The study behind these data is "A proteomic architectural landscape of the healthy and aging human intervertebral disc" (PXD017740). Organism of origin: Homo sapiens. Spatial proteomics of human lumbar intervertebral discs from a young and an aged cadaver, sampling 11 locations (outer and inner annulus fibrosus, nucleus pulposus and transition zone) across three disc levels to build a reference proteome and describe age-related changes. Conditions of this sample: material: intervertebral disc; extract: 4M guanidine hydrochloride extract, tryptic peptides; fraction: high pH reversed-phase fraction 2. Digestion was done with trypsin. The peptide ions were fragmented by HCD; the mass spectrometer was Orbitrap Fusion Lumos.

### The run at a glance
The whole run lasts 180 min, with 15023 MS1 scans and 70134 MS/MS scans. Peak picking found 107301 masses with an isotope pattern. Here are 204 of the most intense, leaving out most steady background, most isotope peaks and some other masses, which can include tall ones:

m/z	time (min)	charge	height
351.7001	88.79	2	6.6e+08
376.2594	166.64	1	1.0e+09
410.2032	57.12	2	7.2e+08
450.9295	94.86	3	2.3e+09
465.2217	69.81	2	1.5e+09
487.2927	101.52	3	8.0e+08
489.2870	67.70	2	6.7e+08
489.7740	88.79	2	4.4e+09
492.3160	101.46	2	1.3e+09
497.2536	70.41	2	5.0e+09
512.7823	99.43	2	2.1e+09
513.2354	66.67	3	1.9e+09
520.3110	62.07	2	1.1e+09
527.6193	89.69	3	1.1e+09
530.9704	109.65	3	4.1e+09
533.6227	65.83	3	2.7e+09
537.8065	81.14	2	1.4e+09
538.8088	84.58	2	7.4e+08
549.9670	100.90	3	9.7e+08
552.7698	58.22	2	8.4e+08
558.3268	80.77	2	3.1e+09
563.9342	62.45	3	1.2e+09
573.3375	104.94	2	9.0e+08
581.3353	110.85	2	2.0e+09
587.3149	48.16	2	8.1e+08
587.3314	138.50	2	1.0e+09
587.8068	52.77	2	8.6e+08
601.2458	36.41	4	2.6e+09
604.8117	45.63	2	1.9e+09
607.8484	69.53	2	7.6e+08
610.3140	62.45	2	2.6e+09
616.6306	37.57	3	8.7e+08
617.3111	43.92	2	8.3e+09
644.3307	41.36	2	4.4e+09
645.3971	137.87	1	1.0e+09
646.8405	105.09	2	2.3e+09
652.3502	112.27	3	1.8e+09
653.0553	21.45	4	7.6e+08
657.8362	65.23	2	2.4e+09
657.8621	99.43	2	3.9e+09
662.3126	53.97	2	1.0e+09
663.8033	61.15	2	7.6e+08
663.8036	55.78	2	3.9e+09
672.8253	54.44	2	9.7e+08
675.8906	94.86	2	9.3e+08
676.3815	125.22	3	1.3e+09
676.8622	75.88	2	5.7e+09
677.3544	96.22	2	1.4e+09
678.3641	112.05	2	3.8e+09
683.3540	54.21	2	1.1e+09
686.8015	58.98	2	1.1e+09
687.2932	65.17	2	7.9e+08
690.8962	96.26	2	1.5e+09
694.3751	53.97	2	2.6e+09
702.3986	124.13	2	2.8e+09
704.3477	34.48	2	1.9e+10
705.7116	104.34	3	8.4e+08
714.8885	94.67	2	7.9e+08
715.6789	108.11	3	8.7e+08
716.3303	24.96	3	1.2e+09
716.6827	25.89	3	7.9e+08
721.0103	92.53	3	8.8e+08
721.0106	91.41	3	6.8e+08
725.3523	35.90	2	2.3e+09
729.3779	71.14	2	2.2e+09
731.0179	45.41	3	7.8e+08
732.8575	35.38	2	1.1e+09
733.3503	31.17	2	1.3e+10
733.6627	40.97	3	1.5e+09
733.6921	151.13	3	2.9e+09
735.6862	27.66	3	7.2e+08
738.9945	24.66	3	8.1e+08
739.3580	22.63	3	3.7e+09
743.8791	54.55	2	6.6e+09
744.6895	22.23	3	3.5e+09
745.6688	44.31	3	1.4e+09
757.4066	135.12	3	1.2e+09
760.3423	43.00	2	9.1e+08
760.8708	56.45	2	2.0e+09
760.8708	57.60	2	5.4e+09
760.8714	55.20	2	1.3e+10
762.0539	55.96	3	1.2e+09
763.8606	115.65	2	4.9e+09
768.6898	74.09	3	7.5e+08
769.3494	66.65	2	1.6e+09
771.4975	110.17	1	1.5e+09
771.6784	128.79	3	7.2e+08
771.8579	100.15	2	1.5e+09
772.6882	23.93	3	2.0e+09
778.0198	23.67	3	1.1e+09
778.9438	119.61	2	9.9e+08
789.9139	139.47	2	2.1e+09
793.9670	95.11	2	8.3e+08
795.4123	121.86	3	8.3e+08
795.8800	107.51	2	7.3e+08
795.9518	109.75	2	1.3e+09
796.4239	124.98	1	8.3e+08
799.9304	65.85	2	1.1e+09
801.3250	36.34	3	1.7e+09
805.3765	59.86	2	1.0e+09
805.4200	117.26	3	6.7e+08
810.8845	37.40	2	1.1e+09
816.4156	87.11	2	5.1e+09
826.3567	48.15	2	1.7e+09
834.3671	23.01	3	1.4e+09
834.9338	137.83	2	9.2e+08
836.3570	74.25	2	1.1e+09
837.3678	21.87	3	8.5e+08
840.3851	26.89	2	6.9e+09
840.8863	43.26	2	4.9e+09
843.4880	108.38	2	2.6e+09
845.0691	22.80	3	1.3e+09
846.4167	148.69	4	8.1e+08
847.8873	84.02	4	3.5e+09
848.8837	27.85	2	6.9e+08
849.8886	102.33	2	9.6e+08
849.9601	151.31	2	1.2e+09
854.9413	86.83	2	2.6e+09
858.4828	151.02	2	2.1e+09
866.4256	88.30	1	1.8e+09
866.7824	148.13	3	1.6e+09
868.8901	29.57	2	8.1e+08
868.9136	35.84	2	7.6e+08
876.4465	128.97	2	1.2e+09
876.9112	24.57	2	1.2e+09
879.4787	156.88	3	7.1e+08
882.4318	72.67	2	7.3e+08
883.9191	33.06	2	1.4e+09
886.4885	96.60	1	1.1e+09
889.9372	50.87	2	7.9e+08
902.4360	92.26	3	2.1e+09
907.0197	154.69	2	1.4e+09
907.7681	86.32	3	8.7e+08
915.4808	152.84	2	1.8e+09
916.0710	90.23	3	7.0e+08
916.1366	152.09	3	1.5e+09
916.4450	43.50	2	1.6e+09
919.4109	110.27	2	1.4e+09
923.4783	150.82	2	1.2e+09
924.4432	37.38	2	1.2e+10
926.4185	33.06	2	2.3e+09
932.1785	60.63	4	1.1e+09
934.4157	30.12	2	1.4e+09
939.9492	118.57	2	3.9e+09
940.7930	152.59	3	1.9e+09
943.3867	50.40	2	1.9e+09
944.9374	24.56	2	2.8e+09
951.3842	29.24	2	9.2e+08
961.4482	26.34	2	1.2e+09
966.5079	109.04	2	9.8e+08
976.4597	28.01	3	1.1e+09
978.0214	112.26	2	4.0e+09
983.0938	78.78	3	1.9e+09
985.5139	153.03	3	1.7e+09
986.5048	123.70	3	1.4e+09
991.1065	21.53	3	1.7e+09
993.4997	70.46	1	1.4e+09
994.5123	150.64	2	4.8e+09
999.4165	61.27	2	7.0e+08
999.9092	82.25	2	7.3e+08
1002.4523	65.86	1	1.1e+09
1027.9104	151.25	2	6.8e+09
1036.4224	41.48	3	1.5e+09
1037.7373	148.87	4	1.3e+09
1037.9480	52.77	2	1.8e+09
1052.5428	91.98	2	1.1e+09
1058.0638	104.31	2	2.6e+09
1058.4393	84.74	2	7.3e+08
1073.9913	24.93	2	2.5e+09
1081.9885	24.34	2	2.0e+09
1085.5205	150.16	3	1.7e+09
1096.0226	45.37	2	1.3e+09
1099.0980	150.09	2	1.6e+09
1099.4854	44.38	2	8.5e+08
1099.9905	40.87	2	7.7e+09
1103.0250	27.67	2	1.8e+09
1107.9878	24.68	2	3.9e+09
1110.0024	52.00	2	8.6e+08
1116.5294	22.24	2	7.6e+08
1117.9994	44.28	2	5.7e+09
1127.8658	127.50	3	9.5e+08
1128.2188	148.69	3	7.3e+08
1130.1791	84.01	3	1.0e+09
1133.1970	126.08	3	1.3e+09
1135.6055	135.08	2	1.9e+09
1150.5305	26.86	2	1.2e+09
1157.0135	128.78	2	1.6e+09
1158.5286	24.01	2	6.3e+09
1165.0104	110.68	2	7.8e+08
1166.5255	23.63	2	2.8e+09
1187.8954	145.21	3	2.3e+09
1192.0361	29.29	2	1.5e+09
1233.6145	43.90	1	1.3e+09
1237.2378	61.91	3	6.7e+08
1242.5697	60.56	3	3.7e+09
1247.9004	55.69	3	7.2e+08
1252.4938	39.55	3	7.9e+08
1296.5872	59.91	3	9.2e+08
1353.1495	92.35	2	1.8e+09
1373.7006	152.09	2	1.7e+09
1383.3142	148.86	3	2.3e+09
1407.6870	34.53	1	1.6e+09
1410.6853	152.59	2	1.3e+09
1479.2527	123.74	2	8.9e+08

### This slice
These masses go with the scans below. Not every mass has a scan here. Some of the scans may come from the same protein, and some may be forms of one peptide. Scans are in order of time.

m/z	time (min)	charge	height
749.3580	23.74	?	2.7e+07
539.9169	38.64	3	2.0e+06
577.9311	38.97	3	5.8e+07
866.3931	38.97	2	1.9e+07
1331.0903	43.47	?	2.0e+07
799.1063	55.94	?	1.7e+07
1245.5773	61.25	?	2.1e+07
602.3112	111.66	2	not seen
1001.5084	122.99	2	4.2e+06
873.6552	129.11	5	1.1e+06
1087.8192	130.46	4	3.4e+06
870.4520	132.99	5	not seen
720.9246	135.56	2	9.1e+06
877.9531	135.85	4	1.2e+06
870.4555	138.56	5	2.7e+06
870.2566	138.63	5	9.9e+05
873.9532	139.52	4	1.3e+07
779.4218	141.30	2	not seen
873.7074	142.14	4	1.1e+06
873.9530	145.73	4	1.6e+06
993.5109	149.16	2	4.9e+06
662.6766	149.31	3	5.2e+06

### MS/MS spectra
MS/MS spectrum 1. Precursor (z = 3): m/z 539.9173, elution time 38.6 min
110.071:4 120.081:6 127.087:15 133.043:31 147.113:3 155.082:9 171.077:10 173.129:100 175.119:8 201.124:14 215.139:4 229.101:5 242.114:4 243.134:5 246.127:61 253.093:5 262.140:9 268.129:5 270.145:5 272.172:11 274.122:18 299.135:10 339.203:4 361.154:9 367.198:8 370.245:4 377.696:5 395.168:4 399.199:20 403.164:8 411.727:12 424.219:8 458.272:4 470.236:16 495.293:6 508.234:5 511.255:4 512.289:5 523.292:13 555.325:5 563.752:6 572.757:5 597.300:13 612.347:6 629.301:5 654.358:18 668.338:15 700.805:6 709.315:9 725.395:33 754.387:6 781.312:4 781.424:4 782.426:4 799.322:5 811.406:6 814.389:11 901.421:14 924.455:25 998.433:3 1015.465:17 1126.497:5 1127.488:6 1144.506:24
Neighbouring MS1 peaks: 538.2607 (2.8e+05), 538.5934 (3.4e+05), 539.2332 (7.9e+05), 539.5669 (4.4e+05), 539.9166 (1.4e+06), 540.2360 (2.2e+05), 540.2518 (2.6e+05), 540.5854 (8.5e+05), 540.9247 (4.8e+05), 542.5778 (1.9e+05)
Likeliest peptide: SLC(+57.02)IENSC(+57.02)IAAHDK
Confidence in the match: confident
Explained peaks: Imm-H at 110.071; Imm-C(cam) at 133.043; y_1 at 147.113; a_2 at 173.129; b_2 at 201.124; internal-IE-CO at 215.139; internal-IE at 243.134; internal-LC(+57.02)-CO at 246.127; internal-HD at 253.093; y_2 at 262.140; internal-LC(+57.02) at 274.122; b_3 at 361.154; internal-AAHD at 395.168; y_3 at 399.199; internal-C(+57.02)IE at 403.164; y_4 at 470.236; y_9 2+ at 508.234; y_10-H2O 2+ at 563.752; y_10 2+ at 572.757; y_11 2+ at 629.301; y_6 at 654.358; y_12-NH3 2+ at 700.805; y_12 2+ at 709.315; y_7 at 814.389; y_8 at 901.421; y_9-NH3 at 998.433; y_9 at 1015.465; y_10-H2O at 1126.497; y_10-NH3 at 1127.488; y_10 at 1144.506

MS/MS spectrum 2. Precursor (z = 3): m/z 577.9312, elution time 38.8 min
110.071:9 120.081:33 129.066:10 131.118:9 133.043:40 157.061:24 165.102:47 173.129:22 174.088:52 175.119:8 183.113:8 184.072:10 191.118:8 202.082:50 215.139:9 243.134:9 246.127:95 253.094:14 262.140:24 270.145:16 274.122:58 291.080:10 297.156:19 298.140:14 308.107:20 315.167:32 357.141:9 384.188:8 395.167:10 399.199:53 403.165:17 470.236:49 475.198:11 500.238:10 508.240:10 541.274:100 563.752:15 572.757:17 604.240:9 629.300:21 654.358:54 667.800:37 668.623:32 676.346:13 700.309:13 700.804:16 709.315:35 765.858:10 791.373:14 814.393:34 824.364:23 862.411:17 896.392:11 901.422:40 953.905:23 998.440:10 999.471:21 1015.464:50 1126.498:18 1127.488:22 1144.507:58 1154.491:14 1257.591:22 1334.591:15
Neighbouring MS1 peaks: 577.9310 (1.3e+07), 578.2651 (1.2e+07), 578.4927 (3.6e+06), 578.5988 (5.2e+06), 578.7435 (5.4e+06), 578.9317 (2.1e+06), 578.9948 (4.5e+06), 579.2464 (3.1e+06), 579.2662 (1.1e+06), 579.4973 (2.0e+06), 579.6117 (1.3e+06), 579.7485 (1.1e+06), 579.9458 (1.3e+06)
Against scan 1, the neutral mass is about 114.04 Da heavier. Shared peaks include scan 1's y_7, y_8, y_9, y_9 2+, y_10, y_10 2+, y_11 2+ and y_12 2+. Shifted by that mass: scan 1's b_2 to 315.167 (b_3 here), b_3 to 475.198 (b_4 here).
Likeliest peptide: NSLC(+57.02)IENSC(+57.02)IAAHDK
Confidence in the match: confident
Explained peaks: Imm-H at 110.071; Imm-C(cam) at 133.043; a_2 at 174.088; b_2-H2O at 184.072; b_2 at 202.082; internal-IE-CO at 215.139; internal-IE at 243.134; internal-LC(+57.02)-CO at 246.127; internal-HD at 253.094; y_2 at 262.140; internal-LC(+57.02) at 274.122; b_3-H2O at 297.156; b_3-NH3 at 298.140; b_3 at 315.167; internal-AAHD at 395.167; y_3 at 399.199; internal-C(+57.02)IE at 403.165; y_4 at 470.236; b_4 at 475.198; y_9 2+ at 508.240; y_5 at 541.274; y_10-H2O 2+ at 563.752; y_10 2+ at 572.757; y_11 2+ at 629.300; y_6 at 654.358; y_12-NH3 2+ at 700.804; y_12 2+ at 709.315; y_13 2+ at 765.858; y_7 at 814.393; y_8 at 901.422; y_9-NH3 at 998.440; y_9 at 1015.464; y_10-H2O at 1126.498; y_10-NH3 at 1127.488; y_10 at 1144.507; y_11 at 1257.591

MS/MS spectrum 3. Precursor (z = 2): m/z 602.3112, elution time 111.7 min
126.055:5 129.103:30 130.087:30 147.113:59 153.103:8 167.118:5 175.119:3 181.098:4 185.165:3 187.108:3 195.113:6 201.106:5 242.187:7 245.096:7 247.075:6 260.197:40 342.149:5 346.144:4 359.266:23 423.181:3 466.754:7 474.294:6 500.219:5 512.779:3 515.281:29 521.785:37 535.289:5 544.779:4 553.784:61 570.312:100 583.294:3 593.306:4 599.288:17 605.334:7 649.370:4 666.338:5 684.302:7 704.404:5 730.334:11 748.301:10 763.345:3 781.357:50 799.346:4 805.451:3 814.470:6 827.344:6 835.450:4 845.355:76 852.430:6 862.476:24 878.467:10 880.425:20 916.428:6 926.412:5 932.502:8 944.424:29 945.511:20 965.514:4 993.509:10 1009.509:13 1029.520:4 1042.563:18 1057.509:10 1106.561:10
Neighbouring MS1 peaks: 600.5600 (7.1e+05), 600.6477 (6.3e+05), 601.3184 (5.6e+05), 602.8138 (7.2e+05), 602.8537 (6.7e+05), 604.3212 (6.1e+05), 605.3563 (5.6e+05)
Likeliest peptide: PPM(+15.99)GTVMDVLK
Confidence in the match: confident
Explained peaks: y_1-H2O at 129.103; y_1-NH3 at 130.087; y_1 at 147.113; a_2 at 167.118; b_2 at 195.113; y_2-H2O at 242.187; internal-PM(+15.99) at 245.096; internal-MD at 247.075; y_2 at 260.197; b_3 at 342.149; internal-VMD at 346.144; y_3 at 359.266; y_4 at 474.294; b_5 at 500.219; y_10-CH4SO 2+ at 521.785; b_6-CH4SO at 535.289; y_10-H2O 2+ at 544.779; y_10 2+ at 553.784; precursor-CH4SO 2+ at 570.312; precursor-H2O 2+ at 593.306; b_6 at 599.288; y_5 at 605.334; y_6 at 704.404; b_7 at 730.334; b_8-CH4SO at 781.357; y_7 at 805.451; b_8-H2O at 827.344; b_8 at 845.355; y_8 at 862.476; b_9-CH4SO at 880.425; a_9 at 916.428; b_9-H2O at 926.412; b_9 at 944.424; y_9-CH4SO at 945.511; b_10-CH4SO at 993.509; y_9 at 1009.509; a_10 at 1029.520; y_10-CH4SO at 1042.563; b_10 at 1057.509; y_10 at 1106.561

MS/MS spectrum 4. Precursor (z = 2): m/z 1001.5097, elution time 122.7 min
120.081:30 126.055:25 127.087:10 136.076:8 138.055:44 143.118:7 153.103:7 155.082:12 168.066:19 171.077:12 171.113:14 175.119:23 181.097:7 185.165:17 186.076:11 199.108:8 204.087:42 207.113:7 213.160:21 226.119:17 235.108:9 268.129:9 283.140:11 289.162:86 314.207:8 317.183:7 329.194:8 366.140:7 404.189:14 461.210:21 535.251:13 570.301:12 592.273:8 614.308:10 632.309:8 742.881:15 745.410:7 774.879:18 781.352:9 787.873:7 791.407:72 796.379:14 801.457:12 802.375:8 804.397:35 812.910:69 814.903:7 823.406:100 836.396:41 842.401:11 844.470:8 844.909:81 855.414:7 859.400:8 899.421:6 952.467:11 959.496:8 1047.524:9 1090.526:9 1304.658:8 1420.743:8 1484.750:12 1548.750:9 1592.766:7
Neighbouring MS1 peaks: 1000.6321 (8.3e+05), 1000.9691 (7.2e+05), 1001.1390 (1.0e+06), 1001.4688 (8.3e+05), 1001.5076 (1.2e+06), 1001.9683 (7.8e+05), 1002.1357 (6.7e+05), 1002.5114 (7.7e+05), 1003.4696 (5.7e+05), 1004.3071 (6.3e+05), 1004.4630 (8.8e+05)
Likeliest peptide: VLTPPM(+15.99)GTVMDVLK(+43.01)GDNR
Confidence in the match: likely
Could also be: VLTPPMGTVM(+15.99)DVLK(+43.01)GDNR (unlikely); VLTPP(+15.99)MGTVMDVLK(+43.01)GDNR (unlikely)
These differ only in where the modification sits.
Explained peaks under the best match: y_1 at 175.119; a_2 at 185.165; b_2 at 213.160; y_2 at 289.162; b_3 at 314.207; y_3 at 404.189; y_4 at 461.210; y_5 at 632.309; y_14-NH3 2+ at 787.873; b_15-NH3 2+ at 791.407; y_14 2+ at 796.379; y_15-CH4SO 2+ at 812.910; y_15-NH3 2+ at 836.396; y_7 at 844.470; y_15 2+ at 844.909; y_8 at 959.496; y_9 at 1090.526

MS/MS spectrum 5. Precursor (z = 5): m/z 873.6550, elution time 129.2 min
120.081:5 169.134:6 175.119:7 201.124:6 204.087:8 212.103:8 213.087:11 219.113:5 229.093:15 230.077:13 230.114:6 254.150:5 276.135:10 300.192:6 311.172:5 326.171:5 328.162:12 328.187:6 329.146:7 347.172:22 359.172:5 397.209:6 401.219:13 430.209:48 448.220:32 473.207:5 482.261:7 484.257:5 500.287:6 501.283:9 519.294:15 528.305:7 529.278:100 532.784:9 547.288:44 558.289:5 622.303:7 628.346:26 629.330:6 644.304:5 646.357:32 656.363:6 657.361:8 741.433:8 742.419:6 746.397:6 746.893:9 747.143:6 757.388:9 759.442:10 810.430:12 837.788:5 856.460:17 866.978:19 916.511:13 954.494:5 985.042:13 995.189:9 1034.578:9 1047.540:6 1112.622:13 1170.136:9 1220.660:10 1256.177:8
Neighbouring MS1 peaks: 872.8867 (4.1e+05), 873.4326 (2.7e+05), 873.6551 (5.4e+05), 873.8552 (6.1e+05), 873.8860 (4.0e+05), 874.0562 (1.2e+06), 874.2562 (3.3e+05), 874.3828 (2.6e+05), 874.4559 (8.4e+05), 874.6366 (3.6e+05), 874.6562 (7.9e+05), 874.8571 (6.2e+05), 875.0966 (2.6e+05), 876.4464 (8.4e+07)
Likeliest peptide: NNVVSVNKEPVAEPDIM(+15.99)ATN(+0.98)GVVHVITNVLQPPANRPQER picked at isotope +1
Confidence in the match: likely
Could also be: N(+0.98)NVVSVNKEPVAEPDIM(+15.99)ATN(+0.98)GVVHVITNVLQPPANRPQER (unlikely)
Explained peaks under the best match: y_1 at 175.119; b_2 at 229.093; internal-EPV at 326.171; b_3 at 328.162; internal-EPVA at 397.209; internal-PDIM(+15.99) at 473.207; y_8 2+ at 484.257; y_4 at 529.278; y_9 2+ at 532.784; y_14 2+ at 810.430; y_23 3+ at 837.788; y_15 2+ at 866.978; y_16 2+ at 916.511; y_17 2+ at 985.042; y_27 3+ at 995.189; y_18 2+ at 1034.578; y_9-NH3 at 1047.540; y_20 2+ at 1112.622; y_21 2+ at 1170.136; y_22 2+ at 1220.660; y_23 2+ at 1256.177

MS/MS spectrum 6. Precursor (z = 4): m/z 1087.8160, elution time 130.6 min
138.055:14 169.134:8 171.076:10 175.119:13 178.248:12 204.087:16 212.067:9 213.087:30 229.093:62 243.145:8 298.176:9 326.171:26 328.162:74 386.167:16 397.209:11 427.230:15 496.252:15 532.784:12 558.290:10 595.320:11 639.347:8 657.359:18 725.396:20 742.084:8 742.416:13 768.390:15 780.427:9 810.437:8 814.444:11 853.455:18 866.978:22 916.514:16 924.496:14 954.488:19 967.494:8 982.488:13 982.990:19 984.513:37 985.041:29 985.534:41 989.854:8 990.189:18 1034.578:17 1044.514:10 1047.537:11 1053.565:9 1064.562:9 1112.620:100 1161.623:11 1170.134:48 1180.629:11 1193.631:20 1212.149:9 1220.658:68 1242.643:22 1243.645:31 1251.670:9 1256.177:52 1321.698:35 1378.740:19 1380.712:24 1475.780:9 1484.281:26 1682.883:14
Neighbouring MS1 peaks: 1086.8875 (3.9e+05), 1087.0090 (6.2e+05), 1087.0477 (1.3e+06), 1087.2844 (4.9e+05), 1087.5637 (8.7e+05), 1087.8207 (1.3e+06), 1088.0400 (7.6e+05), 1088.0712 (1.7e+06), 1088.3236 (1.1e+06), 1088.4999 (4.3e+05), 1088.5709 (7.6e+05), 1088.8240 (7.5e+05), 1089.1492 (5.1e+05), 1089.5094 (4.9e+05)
Likeliest peptide: NNVVSVNKEPVAEPDIMATN(+0.98)GVVHVITNVLQPPANRPQER picked at isotope +1
Confidence in the match: probable
Explained peaks: y_1 at 175.119; b_2-NH3 at 212.067; internal-PD at 213.087; b_2 at 229.093; internal-NK at 243.145; internal-EPV at 326.171; b_3 at 328.162; internal-EPVA at 397.209; b_4 at 427.230; b_5-H2O at 496.252; y_9 2+ at 532.784; b_6-H2O at 595.320; y_20 3+ at 742.084; y_20 3+ isotope at 742.416; y_21 3+ at 780.427; y_14 2+ at 810.437; y_15 2+ at 866.978; y_16 2+ at 916.514; b_18 2+ at 954.488; b_9 at 984.513; y_17 2+ at 985.041; y_17 2+ isotope at 985.534; y_27 3+ at 989.854; y_27 3+ isotope at 990.189; y_18 2+ at 1034.578; y_9-NH3 at 1047.537; y_9 at 1064.562; y_20 2+ at 1112.620; y_21-NH3 2+ at 1161.623; y_21 2+ at 1170.134; b_11 at 1180.629; y_22-NH3 2+ at 1212.149; y_22 2+ at 1220.658; b_12 at 1251.670; y_23 2+ at 1256.177; y_24 2+ at 1321.698; b_13 at 1380.712; y_27 2+ at 1484.281

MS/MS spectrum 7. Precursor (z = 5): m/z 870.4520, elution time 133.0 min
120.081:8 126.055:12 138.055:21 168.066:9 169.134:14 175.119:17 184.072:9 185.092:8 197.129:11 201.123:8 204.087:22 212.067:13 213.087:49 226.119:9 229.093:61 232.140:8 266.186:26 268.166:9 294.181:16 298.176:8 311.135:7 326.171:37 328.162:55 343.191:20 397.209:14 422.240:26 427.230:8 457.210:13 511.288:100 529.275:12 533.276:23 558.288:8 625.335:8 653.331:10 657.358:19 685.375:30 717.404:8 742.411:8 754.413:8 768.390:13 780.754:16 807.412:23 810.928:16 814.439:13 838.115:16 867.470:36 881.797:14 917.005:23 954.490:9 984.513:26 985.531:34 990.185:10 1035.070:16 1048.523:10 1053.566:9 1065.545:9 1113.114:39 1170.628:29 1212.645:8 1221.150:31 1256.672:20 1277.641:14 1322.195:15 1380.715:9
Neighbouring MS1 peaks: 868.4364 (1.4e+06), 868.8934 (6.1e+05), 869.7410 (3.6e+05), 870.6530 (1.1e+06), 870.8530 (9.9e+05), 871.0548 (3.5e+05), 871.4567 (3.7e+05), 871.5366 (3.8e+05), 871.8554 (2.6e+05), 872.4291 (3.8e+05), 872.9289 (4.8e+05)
Likeliest peptide: NNVVSVNKEPVAEPDIMATN(+0.98)GVVHVITNVLQPPAN(+0.98)RPQER
Confidence in the match: probable
Explained peaks: internal-PV-CO at 169.134; y_1 at 175.119; internal-PD-CO at 185.092; internal-PV at 197.129; b_2-NH3 at 212.067; internal-PD at 213.087; internal-QP at 226.119; b_2 at 229.093; internal-PVA at 268.166; b_3-NH3 at 311.135; internal-EPV at 326.171; b_3 at 328.162; y_5 2+ at 343.191; internal-EPVA at 397.209; b_4 at 427.230; internal-PDIM at 457.210; y_4 at 529.275; y_9 2+ at 533.276; y_17 3+ at 657.358; y_5 at 685.375; y_20 3+ at 742.411; y_21 3+ at 780.754; y_14 2+ at 810.928; y_22 3+ at 814.439; y_23 3+ at 838.115; y_15 2+ at 867.470; y_24 3+ at 881.797; y_16 2+ at 917.005; b_18 2+ at 954.490; b_9 at 984.513; y_17 2+ at 985.531; y_27 3+ at 990.185; y_18 2+ at 1035.070; y_9-NH3 at 1048.523; y_9 at 1065.545; y_20 2+ at 1113.114; y_21 2+ at 1170.628; y_22-NH3 2+ at 1212.645; y_22 2+ at 1221.150; y_23 2+ at 1256.672; y_24 2+ at 1322.195; b_13 at 1380.715

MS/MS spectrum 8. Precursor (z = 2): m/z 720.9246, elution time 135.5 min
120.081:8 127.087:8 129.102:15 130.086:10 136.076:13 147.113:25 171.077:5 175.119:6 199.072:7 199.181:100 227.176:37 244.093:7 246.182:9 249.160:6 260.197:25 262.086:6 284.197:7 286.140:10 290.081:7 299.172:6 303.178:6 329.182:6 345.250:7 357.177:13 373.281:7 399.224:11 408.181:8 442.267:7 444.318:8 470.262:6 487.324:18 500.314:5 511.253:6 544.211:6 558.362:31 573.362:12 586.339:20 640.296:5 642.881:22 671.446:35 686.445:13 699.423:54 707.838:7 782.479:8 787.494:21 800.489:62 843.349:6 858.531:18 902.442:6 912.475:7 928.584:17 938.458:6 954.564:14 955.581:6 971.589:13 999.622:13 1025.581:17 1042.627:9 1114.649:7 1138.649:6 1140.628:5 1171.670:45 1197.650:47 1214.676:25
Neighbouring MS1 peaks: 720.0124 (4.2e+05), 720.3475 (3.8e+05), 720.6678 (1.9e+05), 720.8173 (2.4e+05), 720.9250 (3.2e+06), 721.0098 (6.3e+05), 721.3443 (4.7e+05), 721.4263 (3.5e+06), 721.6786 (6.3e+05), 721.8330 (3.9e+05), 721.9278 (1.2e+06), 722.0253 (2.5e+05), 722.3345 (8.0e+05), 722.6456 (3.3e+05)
Likeliest peptide: LLGDAK(+43.01)ELANILK
Confidence in the match: probable
Explained peaks: y_1-H2O at 129.102; y_1-NH3 at 130.086; y_1 at 147.113; a_2 at 199.181; b_2 at 227.176; internal-GDA at 244.093; y_2 at 260.197; b_3 at 284.197; internal-LGD at 286.140; internal-LAN at 299.172; internal-LGDA at 357.177; y_3 at 373.281; b_4 at 399.224; a_5 at 442.267; b_5 at 470.262; y_4 at 487.324; y_5 at 558.362; y_6 at 671.446; y_7-H2O at 782.479; y_7 at 800.489; y_8-NH3 at 954.564; y_8 at 971.589; y_9 at 1042.627; y_10-NH3 at 1140.628; y_11-NH3 at 1197.650; y_11 at 1214.676

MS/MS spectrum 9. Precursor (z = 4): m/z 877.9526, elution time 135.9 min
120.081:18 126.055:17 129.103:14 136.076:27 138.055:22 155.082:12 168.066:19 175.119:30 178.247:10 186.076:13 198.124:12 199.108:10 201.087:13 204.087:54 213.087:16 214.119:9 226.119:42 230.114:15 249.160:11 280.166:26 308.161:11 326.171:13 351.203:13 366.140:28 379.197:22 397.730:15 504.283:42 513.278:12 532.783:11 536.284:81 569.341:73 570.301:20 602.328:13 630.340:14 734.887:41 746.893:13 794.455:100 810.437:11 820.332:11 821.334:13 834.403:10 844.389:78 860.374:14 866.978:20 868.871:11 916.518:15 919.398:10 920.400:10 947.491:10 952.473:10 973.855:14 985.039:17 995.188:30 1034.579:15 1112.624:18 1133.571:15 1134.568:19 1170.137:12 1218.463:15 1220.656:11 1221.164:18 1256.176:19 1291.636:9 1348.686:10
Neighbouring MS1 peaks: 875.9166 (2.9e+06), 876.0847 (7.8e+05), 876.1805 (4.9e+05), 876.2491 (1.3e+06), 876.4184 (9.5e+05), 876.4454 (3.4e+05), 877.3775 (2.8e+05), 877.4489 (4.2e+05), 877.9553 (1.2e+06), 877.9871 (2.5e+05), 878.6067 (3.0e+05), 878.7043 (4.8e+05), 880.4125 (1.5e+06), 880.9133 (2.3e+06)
Likeliest peptide: EPVAEPDIM(+15.99)ATN(+0.98)GVVHVITNVLQPPANRPQER
Confidence in the match: likely
Could also be: EPVAEP(+15.99)DIMATN(+0.98)GVVHVITNVLQPPANRPQER (unlikely)
These differ only in where the modification sits.
Explained peaks under the best match: y_1 at 175.119; a_2 at 199.108; b_3-H2O at 308.161; b_3 at 326.171; b_4-H2O at 379.197; y_9 2+ at 532.783; y_14 2+ at 810.437; y_15 2+ at 866.978; y_16 2+ at 916.518; y_17 2+ at 985.039; y_27 3+ at 995.188; y_18 2+ at 1034.579; y_20 2+ at 1112.624; y_21 2+ at 1170.137; y_22 2+ at 1220.656; y_22 2+ isotope at 1221.164; y_23 2+ at 1256.176

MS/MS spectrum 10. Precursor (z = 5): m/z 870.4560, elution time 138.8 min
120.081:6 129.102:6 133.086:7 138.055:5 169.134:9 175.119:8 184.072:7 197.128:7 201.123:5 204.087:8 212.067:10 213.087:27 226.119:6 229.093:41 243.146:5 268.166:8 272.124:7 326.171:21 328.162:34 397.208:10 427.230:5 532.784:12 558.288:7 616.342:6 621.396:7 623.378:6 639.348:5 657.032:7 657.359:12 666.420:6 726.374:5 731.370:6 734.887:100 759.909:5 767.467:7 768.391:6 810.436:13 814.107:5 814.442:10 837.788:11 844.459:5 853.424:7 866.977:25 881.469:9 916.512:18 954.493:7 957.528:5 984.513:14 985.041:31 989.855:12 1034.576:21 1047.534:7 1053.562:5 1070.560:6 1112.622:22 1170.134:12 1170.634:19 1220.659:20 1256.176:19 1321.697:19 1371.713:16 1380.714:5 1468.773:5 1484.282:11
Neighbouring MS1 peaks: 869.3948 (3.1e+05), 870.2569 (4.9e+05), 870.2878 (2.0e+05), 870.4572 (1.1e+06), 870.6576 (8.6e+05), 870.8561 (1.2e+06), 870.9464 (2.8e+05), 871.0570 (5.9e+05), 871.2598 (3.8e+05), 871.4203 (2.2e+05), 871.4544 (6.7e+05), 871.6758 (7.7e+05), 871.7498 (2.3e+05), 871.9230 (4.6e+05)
Likeliest peptide: NNVVSVNKEPVAEPDIMATN(+0.98)GVVHVITNVLQPPANRPQER picked at isotope +1
Confidence in the match: probable
Explained peaks: internal-PV-CO at 169.134; y_1 at 175.119; internal-PV at 197.128; b_2-NH3 at 212.067; internal-PD at 213.087; internal-QP at 226.119; b_2 at 229.093; internal-NK at 243.146; internal-PVA at 268.166; internal-N(+0.98)GV at 272.124; internal-EPV at 326.171; b_3 at 328.162; internal-EPVA at 397.208; b_4 at 427.230; y_9 2+ at 532.784; y_17 3+ at 657.032; y_13 2+ at 759.909; y_14 2+ at 810.436; y_22 3+ at 814.107; y_22 3+ isotope at 814.442; y_23 3+ at 837.788; y_7-NH3 at 853.424; y_15 2+ at 866.977; y_24 3+ at 881.469; y_16 2+ at 916.512; b_9 at 984.513; y_17 2+ at 985.041; y_27 3+ at 989.855; y_18 2+ at 1034.576; y_9-NH3 at 1047.534; y_20 2+ at 1112.622; y_21 2+ at 1170.134; y_21 2+ isotope at 1170.634; y_22 2+ at 1220.659; y_23 2+ at 1256.176; y_24 2+ at 1321.697; b_13 at 1380.714; y_27 2+ at 1484.282

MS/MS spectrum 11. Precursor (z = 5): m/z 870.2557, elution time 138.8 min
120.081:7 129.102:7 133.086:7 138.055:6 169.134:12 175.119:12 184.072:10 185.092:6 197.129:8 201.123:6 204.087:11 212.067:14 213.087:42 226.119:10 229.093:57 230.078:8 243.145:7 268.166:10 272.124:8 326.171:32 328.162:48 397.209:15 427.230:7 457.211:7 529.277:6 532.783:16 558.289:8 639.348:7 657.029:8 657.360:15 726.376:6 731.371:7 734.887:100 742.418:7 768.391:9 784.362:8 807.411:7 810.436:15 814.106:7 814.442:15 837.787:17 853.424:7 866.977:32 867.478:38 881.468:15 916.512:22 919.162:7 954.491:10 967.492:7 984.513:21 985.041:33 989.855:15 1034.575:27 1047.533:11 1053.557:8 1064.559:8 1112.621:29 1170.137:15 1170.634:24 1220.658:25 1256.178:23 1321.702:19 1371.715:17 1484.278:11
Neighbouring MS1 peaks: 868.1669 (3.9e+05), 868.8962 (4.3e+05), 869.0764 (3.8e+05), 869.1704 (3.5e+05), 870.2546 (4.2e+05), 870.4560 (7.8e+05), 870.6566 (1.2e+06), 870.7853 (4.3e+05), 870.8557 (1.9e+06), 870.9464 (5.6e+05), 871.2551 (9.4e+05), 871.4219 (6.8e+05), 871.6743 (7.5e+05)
Compared with scan 7, the neutral mass is about 0.98 Da lighter. Recurring here: that scan's b_2, b_3, b_4, b_9, y_1 and y_4. Moved by the same mass, divided by the ion's charge: that scan's y_9 to 1064.559, y_9 2+ to 532.783, y_14 2+ to 810.436, y_15 2+ to 866.977, y_16 2+ to 916.512.
Likeliest peptide: NNVVSVNKEPVAEPDIMATN(+0.98)GVVHVITNVLQPPANRPQER
Confidence in the match: confident
Explained peaks: internal-PV-CO at 169.134; y_1 at 175.119; internal-PD-CO at 185.092; internal-PV at 197.129; b_2-NH3 at 212.067; internal-PD at 213.087; internal-QP at 226.119; b_2 at 229.093; internal-NK at 243.145; internal-PVA at 268.166; internal-N(+0.98)GV at 272.124; internal-EPV at 326.171; b_3 at 328.162; internal-EPVA at 397.209; b_4 at 427.230; internal-PDIM at 457.211; y_4 at 529.277; y_9 2+ at 532.783; y_17 3+ at 657.029; y_17 3+ isotope at 657.360; y_14 2+ at 810.436; y_22 3+ at 814.106; y_22 3+ isotope at 814.442; y_23 3+ at 837.787; y_7-NH3 at 853.424; y_15 2+ at 866.977; y_15 2+ isotope at 867.478; y_24 3+ at 881.468; y_16 2+ at 916.512; y_25 3+ at 919.162; b_9 at 984.513; y_17 2+ at 985.041; y_27 3+ at 989.855; y_18 2+ at 1034.575; y_9-NH3 at 1047.533; y_9 at 1064.559; y_20 2+ at 1112.621; y_21 2+ at 1170.137; y_21 2+ isotope at 1170.634; y_22 2+ at 1220.658; y_23 2+ at 1256.178; y_24 2+ at 1321.702; y_27 2+ at 1484.278

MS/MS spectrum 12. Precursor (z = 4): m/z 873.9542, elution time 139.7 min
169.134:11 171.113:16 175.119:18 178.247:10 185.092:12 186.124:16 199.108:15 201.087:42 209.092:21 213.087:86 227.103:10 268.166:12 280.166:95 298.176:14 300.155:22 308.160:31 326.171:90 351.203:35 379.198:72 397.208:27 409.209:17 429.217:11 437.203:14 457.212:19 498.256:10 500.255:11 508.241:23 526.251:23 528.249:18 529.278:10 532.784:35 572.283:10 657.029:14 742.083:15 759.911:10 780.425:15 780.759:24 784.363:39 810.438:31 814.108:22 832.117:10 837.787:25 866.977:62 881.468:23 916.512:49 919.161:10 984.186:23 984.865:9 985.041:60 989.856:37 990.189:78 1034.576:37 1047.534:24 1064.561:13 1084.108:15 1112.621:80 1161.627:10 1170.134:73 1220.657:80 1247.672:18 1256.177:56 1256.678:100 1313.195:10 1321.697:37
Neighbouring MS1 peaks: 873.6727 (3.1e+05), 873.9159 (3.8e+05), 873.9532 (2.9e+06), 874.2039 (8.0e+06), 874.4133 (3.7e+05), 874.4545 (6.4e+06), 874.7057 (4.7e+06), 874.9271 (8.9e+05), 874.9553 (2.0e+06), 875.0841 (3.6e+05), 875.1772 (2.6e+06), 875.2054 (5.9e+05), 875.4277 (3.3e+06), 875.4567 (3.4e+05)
Against scan 11, the neutral mass is about 854.45 Da lighter. Recurring here: that scan's y_22 2+, y_22 3+, y_23 2+, y_23 3+, y_24 2+, y_24 3+, y_25 3+ and y_27 3+.
Likeliest peptide: EPVAEPDIMATN(+0.98)GVVHVITNVLQPPANRPQER
Confidence in the match: confident
Explained peaks: internal-VA at 171.113; y_1 at 175.119; internal-PD-CO at 185.092; a_2 at 199.108; internal-AE at 201.087; b_2-H2O at 209.092; internal-PD at 213.087; b_2 at 227.103; internal-PVA at 268.166; a_3 at 298.176; internal-VAE at 300.155; b_3-H2O at 308.160; b_3 at 326.171; b_4-H2O at 379.198; b_4 at 397.208; internal-PDIM at 457.212; a_5 at 498.256; b_5-H2O at 508.241; b_5 at 526.251; internal-PDIMA at 528.249; y_4 at 529.278; y_9 2+ at 532.784; y_17 3+ at 657.029; y_20 3+ at 742.083; y_13 2+ at 759.911; y_21 3+ at 780.425; y_21 3+ isotope at 780.759; y_14 2+ at 810.438; y_22 3+ at 814.108; y_23 3+ at 837.787; y_15 2+ at 866.977; y_24 3+ at 881.468; y_16 2+ at 916.512; y_25 3+ at 919.161; y_17 2+ at 985.041; y_27 3+ at 989.856; y_27 3+ isotope at 990.189; y_18 2+ at 1034.576; y_9-NH3 at 1047.534; y_9 at 1064.561; y_19 2+ at 1084.108; y_20 2+ at 1112.621; y_21-NH3 2+ at 1161.627; y_21 2+ at 1170.134; y_22 2+ at 1220.657; y_23-NH3 2+ at 1247.672; y_23 2+ at 1256.177; y_23 2+ isotope at 1256.678; y_24-NH3 2+ at 1313.195; y_24 2+ at 1321.697

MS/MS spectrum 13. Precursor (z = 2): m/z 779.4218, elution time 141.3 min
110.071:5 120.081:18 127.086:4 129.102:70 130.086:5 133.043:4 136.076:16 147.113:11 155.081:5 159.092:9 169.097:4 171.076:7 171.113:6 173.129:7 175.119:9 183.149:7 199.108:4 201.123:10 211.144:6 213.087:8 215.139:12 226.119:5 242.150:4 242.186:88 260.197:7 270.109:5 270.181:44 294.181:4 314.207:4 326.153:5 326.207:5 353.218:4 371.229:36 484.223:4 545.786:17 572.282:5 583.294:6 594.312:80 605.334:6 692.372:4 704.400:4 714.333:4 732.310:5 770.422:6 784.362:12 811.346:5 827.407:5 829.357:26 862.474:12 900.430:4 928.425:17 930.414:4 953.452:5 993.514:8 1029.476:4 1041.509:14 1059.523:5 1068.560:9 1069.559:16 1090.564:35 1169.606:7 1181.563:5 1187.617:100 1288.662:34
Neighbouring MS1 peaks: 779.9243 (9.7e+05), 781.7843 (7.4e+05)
Compared with scan 3, this peptide measures about 354.22 Da heavier. Shared peaks include scan 3's y_1, y_2, y_5, y_6 and y_8.
Likeliest peptide: (+57.02)-VLTPPMGTVMDVLK
Confidence in the match: likely
Explained peaks: a_1 at 129.102; y_1-NH3 at 130.086; y_1 at 147.113; internal-TP-CO at 171.113; internal-TV-CO at 173.129; internal-TP at 199.108; internal-TV at 201.123; internal-LT at 215.139; a_2 at 242.186; y_2 at 260.197; b_2 at 270.181; internal-PPM at 326.153; b_3-H2O at 353.218; b_3 at 371.229; internal-PPMGT at 484.223; y_10 2+ at 545.786; internal-PPMGTV at 583.294; y_11 2+ at 594.312; y_5 at 605.334; y_13-H2O 2+ at 692.372; y_6 at 704.400; precursor-H2O 2+ at 770.422; y_8 at 862.474; y_9 at 993.514; y_10 at 1090.564; y_11-H2O at 1169.606; b_11-H2O at 1181.563; y_11 at 1187.617; y_12 at 1288.662

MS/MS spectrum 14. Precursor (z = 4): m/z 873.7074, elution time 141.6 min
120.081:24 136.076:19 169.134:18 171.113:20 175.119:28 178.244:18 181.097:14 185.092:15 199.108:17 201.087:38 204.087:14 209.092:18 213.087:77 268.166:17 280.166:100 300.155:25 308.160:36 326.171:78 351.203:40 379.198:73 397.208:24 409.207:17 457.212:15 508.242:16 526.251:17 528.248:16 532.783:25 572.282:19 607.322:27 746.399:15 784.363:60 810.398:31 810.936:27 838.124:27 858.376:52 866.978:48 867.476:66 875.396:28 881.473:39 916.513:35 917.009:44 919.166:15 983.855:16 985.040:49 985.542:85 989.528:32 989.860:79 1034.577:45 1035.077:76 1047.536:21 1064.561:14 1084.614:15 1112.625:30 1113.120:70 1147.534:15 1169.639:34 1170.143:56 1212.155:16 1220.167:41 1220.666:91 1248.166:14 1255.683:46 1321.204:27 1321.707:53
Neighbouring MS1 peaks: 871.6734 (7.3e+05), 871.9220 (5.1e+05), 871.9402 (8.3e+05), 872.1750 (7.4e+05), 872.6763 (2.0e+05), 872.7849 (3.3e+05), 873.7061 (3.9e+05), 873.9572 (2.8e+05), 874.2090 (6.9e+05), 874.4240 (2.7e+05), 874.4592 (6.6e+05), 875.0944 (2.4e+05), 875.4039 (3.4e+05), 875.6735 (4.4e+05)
Against scan 12, this peptide measures about 0.99 Da lighter. The peaks in common include that scan's y_1, y_9, y_9 2+, y_15 2+, y_16 2+, y_17 2+, y_18 2+ and y_20 2+. Moved by the same mass, divided by the ion's charge: scan 12's y_21 2+ to 1169.639, y_22 2+ to 1220.167, y_23 2+ to 1255.683, y_24 2+ to 1321.204, y_27 3+ to 989.528.
Likeliest peptide: EPVAEPDIMATNGVVHVITNVLQPPANRPQER
Confidence in the match: probable
Explained peaks: y_1 at 175.119; a_2 at 199.108; b_2-H2O at 209.092; internal-PVA at 268.166; internal-VAE at 300.155; b_3-H2O at 308.160; b_3 at 326.171; b_4-H2O at 379.198; b_4 at 397.208; internal-PDIM at 457.212; b_5-H2O at 508.242; b_5 at 526.251; internal-PDIMA at 528.248; y_9 2+ at 532.783; y_15 2+ at 866.978; y_15 2+ isotope at 867.476; y_16 2+ at 916.513; y_16 2+ isotope at 917.009; y_17 2+ at 985.040; y_17 2+ isotope at 985.542; y_27 3+ at 989.528; y_27 3+ isotope at 989.860; y_18 2+ at 1034.577; y_18 2+ isotope at 1035.077; y_9-NH3 at 1047.536; y_9 at 1064.561; y_20 2+ at 1112.625; y_20 2+ isotope at 1113.120; y_21 2+ at 1169.639; y_21 2+ isotope at 1170.143; y_22 2+ at 1220.167; y_22 2+ isotope at 1220.666; y_23 2+ at 1255.683; y_24 2+ at 1321.204; y_24 2+ isotope at 1321.707

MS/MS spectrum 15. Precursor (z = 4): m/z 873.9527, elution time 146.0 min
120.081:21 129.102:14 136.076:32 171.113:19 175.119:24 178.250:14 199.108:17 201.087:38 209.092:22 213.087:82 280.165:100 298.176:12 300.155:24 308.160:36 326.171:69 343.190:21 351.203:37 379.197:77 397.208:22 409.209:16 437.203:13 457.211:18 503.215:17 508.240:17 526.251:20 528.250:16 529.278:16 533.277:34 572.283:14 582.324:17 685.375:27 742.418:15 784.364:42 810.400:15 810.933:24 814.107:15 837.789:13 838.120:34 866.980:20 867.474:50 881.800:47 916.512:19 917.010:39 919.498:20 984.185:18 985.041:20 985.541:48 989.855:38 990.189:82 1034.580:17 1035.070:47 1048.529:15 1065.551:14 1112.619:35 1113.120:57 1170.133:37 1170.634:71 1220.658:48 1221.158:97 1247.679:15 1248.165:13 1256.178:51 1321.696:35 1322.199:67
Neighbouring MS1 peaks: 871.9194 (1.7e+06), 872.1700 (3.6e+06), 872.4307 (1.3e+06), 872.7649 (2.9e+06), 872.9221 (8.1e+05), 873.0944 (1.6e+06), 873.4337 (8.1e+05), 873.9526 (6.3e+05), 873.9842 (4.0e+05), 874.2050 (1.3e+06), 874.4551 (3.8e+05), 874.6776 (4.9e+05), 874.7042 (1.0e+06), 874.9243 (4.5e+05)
Same precursor as scan 12, but 6 min later. A modification may sit on another residue here, which would move the fragments between the two sites. The peaks in common include that scan's y_4, y_21 2+, y_22 2+, y_22 3+, y_23 2+, y_23 3+, y_24 2+ and y_27 3+.
Likeliest peptide: EPVAEPDIMATNGVVHVITNVLQPPAN(+0.98)RPQER
Confidence in the match: probable
Explained peaks: internal-VA at 171.113; y_1 at 175.119; a_2 at 199.108; internal-AE at 201.087; b_2-H2O at 209.092; internal-PD at 213.087; a_3 at 298.176; internal-VAE at 300.155; b_3-H2O at 308.160; b_3 at 326.171; y_5 2+ at 343.190; b_4-H2O at 379.197; b_4 at 397.208; internal-PDIM at 457.211; b_5-H2O at 508.240; b_5 at 526.251; internal-PDIMA at 528.250; y_4 at 529.278; y_9 2+ at 533.277; y_5 at 685.375; y_20 3+ at 742.418; y_14 2+ at 810.933; y_22 3+ at 814.107; y_23 3+ at 837.789; y_23 3+ isotope at 838.120; y_15 2+ at 867.474; y_16 2+ at 917.010; y_17 2+ at 985.541; y_27 3+ at 989.855; y_27 3+ isotope at 990.189; y_18 2+ at 1035.070; y_9-NH3 at 1048.529; y_9 at 1065.551; y_20 2+ at 1113.120; y_21 2+ at 1170.133; y_21 2+ isotope at 1170.634; y_22 2+ at 1220.658; y_22 2+ isotope at 1221.158; y_23-NH3 2+ at 1247.679; y_23 2+ at 1256.178; y_24 2+ at 1321.696; y_24 2+ isotope at 1322.199

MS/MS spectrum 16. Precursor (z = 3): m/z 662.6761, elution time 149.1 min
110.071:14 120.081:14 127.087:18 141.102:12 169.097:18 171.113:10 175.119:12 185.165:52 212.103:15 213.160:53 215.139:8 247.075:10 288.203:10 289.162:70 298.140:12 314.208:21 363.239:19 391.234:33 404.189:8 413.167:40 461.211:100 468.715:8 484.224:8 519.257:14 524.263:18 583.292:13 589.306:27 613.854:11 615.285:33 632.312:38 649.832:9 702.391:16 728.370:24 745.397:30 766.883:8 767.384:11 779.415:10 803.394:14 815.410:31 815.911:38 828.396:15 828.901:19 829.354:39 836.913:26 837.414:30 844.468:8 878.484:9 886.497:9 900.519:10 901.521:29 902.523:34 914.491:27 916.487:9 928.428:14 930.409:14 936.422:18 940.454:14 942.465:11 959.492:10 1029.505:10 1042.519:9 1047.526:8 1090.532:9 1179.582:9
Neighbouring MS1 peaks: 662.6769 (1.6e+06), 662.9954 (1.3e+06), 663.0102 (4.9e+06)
Likeliest peptide: VLTPPMGTVMDVLK(+43.01)GDNR
Confidence in the match: probable
Explained peaks: y_1 at 175.119; a_2 at 185.165; b_2 at 213.160; internal-LT at 215.139; internal-MD at 247.075; y_2 at 289.162; b_3 at 314.208; y_3 at 404.189; y_4 at 461.211; internal-PPMGT at 484.224; internal-PPMGTV at 583.292; y_5-NH3 at 615.285; y_5 at 632.312; y_6-NH3 at 728.370; y_6 at 745.397; b_8-H2O at 779.415; y_15-NH3 2+ at 828.396; y_15-NH3 2+ isotope at 828.901; y_15 2+ at 836.913; y_15 2+ isotope at 837.414; y_7 at 844.468; b_9-H2O at 878.484; y_8-NH3 at 942.465; y_8 at 959.492; y_9 at 1090.532

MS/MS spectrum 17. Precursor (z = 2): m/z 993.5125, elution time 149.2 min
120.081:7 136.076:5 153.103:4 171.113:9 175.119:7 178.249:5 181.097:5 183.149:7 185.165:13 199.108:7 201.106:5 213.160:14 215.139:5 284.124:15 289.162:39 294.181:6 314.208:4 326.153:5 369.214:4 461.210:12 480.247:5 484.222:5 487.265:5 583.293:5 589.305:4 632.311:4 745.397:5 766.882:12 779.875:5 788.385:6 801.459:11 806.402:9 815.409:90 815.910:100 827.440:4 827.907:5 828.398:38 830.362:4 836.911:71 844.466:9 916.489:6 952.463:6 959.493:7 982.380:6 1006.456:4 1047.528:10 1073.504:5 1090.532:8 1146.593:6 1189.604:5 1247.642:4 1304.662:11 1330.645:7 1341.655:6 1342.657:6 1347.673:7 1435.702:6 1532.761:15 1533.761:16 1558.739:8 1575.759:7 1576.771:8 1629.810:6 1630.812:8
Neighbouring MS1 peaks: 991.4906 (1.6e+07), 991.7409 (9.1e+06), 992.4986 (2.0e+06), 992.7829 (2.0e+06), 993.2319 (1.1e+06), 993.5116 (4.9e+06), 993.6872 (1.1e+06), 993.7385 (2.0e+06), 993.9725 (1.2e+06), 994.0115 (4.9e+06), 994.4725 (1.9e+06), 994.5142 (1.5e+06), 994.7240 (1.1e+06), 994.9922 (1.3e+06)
Same neutral mass as scan 16, in a different charge state and at about the same time. Recurring here: scan 16's y_2, y_4, y_5, y_6, y_7, y_8, y_9 and y_15 2+.
Likeliest peptide: VLTPPMGTVMDVLK(+43.01)GDNR
Confidence in the match: likely
Explained peaks: y_1 at 175.119; a_2 at 185.165; b_2 at 213.160; y_2 at 289.162; b_3 at 314.208; internal-PPM at 326.153; y_4 at 461.210; internal-PPMGT at 484.222; internal-PPMGTV at 583.293; y_5 at 632.311; y_6 at 745.397; y_14-NH3 2+ at 779.875; y_14 2+ at 788.385; y_7-NH3 at 827.440; y_15-H2O 2+ at 827.907; y_15-NH3 2+ at 828.398; y_15 2+ at 836.911; y_7 at 844.466; y_8 at 959.493; y_9-NH3 at 1073.504; y_9 at 1090.532; y_10 at 1189.604; y_12-NH3 at 1330.645; y_12 at 1347.673; y_14-NH3 at 1558.739; y_14 at 1575.759; y_14 isotope at 1576.771

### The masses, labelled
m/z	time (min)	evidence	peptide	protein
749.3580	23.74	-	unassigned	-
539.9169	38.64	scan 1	SLC(+57.02)IENSC(+57.02)IAAHDK	TGFBI
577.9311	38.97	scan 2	NSLC(+57.02)IENSC(+57.02)IAAHDK	TGFBI
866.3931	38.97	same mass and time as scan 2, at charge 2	NSLC(+57.02)IENSC(+57.02)IAAHDK	TGFBI
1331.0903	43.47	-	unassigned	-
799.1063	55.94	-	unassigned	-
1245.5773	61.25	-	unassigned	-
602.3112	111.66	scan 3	PPM(+15.99)GTVMDVLK	TGFBI
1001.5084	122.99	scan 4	VLTPPM(+15.99)GTVMDVLK(+43.01)GDNR (uncertain)	TGFBI, if the peptide is right
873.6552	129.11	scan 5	NNVVSVNKEPVAEPDIM(+15.99)ATN(+0.98)GVVHVITNVLQPPANRPQER picked at isotope +1 (uncertain)	TGFBI, if the peptide is right
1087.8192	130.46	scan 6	NNVVSVNKEPVAEPDIMATN(+0.98)GVVHVITNVLQPPANRPQER picked at isotope +1	TGFBI
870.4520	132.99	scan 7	NNVVSVNKEPVAEPDIMATN(+0.98)GVVHVITNVLQPPAN(+0.98)RPQER	TGFBI
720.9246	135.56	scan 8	LLGDAK(+43.01)ELANILK	TGFBI
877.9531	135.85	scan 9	EPVAEPDIM(+15.99)ATN(+0.98)GVVHVITNVLQPPANRPQER (site uncertain)	TGFBI
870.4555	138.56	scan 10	NNVVSVNKEPVAEPDIMATN(+0.98)GVVHVITNVLQPPANRPQER picked at isotope +1	TGFBI
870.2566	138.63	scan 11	NNVVSVNKEPVAEPDIMATN(+0.98)GVVHVITNVLQPPANRPQER	TGFBI
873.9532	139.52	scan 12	EPVAEPDIMATN(+0.98)GVVHVITNVLQPPANRPQER	TGFBI
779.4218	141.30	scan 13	(+57.02)-VLTPPMGTVMDVLK (uncertain)	TGFBI, if the peptide is right
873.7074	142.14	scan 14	EPVAEPDIMATNGVVHVITNVLQPPANRPQER	TGFBI
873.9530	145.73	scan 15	EPVAEPDIMATNGVVHVITNVLQPPAN(+0.98)RPQER	TGFBI
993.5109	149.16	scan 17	VLTPPMGTVMDVLK(+43.01)GDNR (uncertain)	TGFBI, if the peptide is right
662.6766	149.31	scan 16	VLTPPMGTVMDVLK(+43.01)GDNR	TGFBI

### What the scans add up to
- Scans 1, 2, 3, 6, 7, 8, 9, 10, 11, 12, 14, 15 and 16: 7 peptides of Transforming growth factor-beta-induced protein ig-h3 (TGFBI, Q15582). These scans cover residues 470-484, 497-514, 558-570 and 603-642 of its 683 residues. Scans 4, 5, 13 and 17 may belong here too.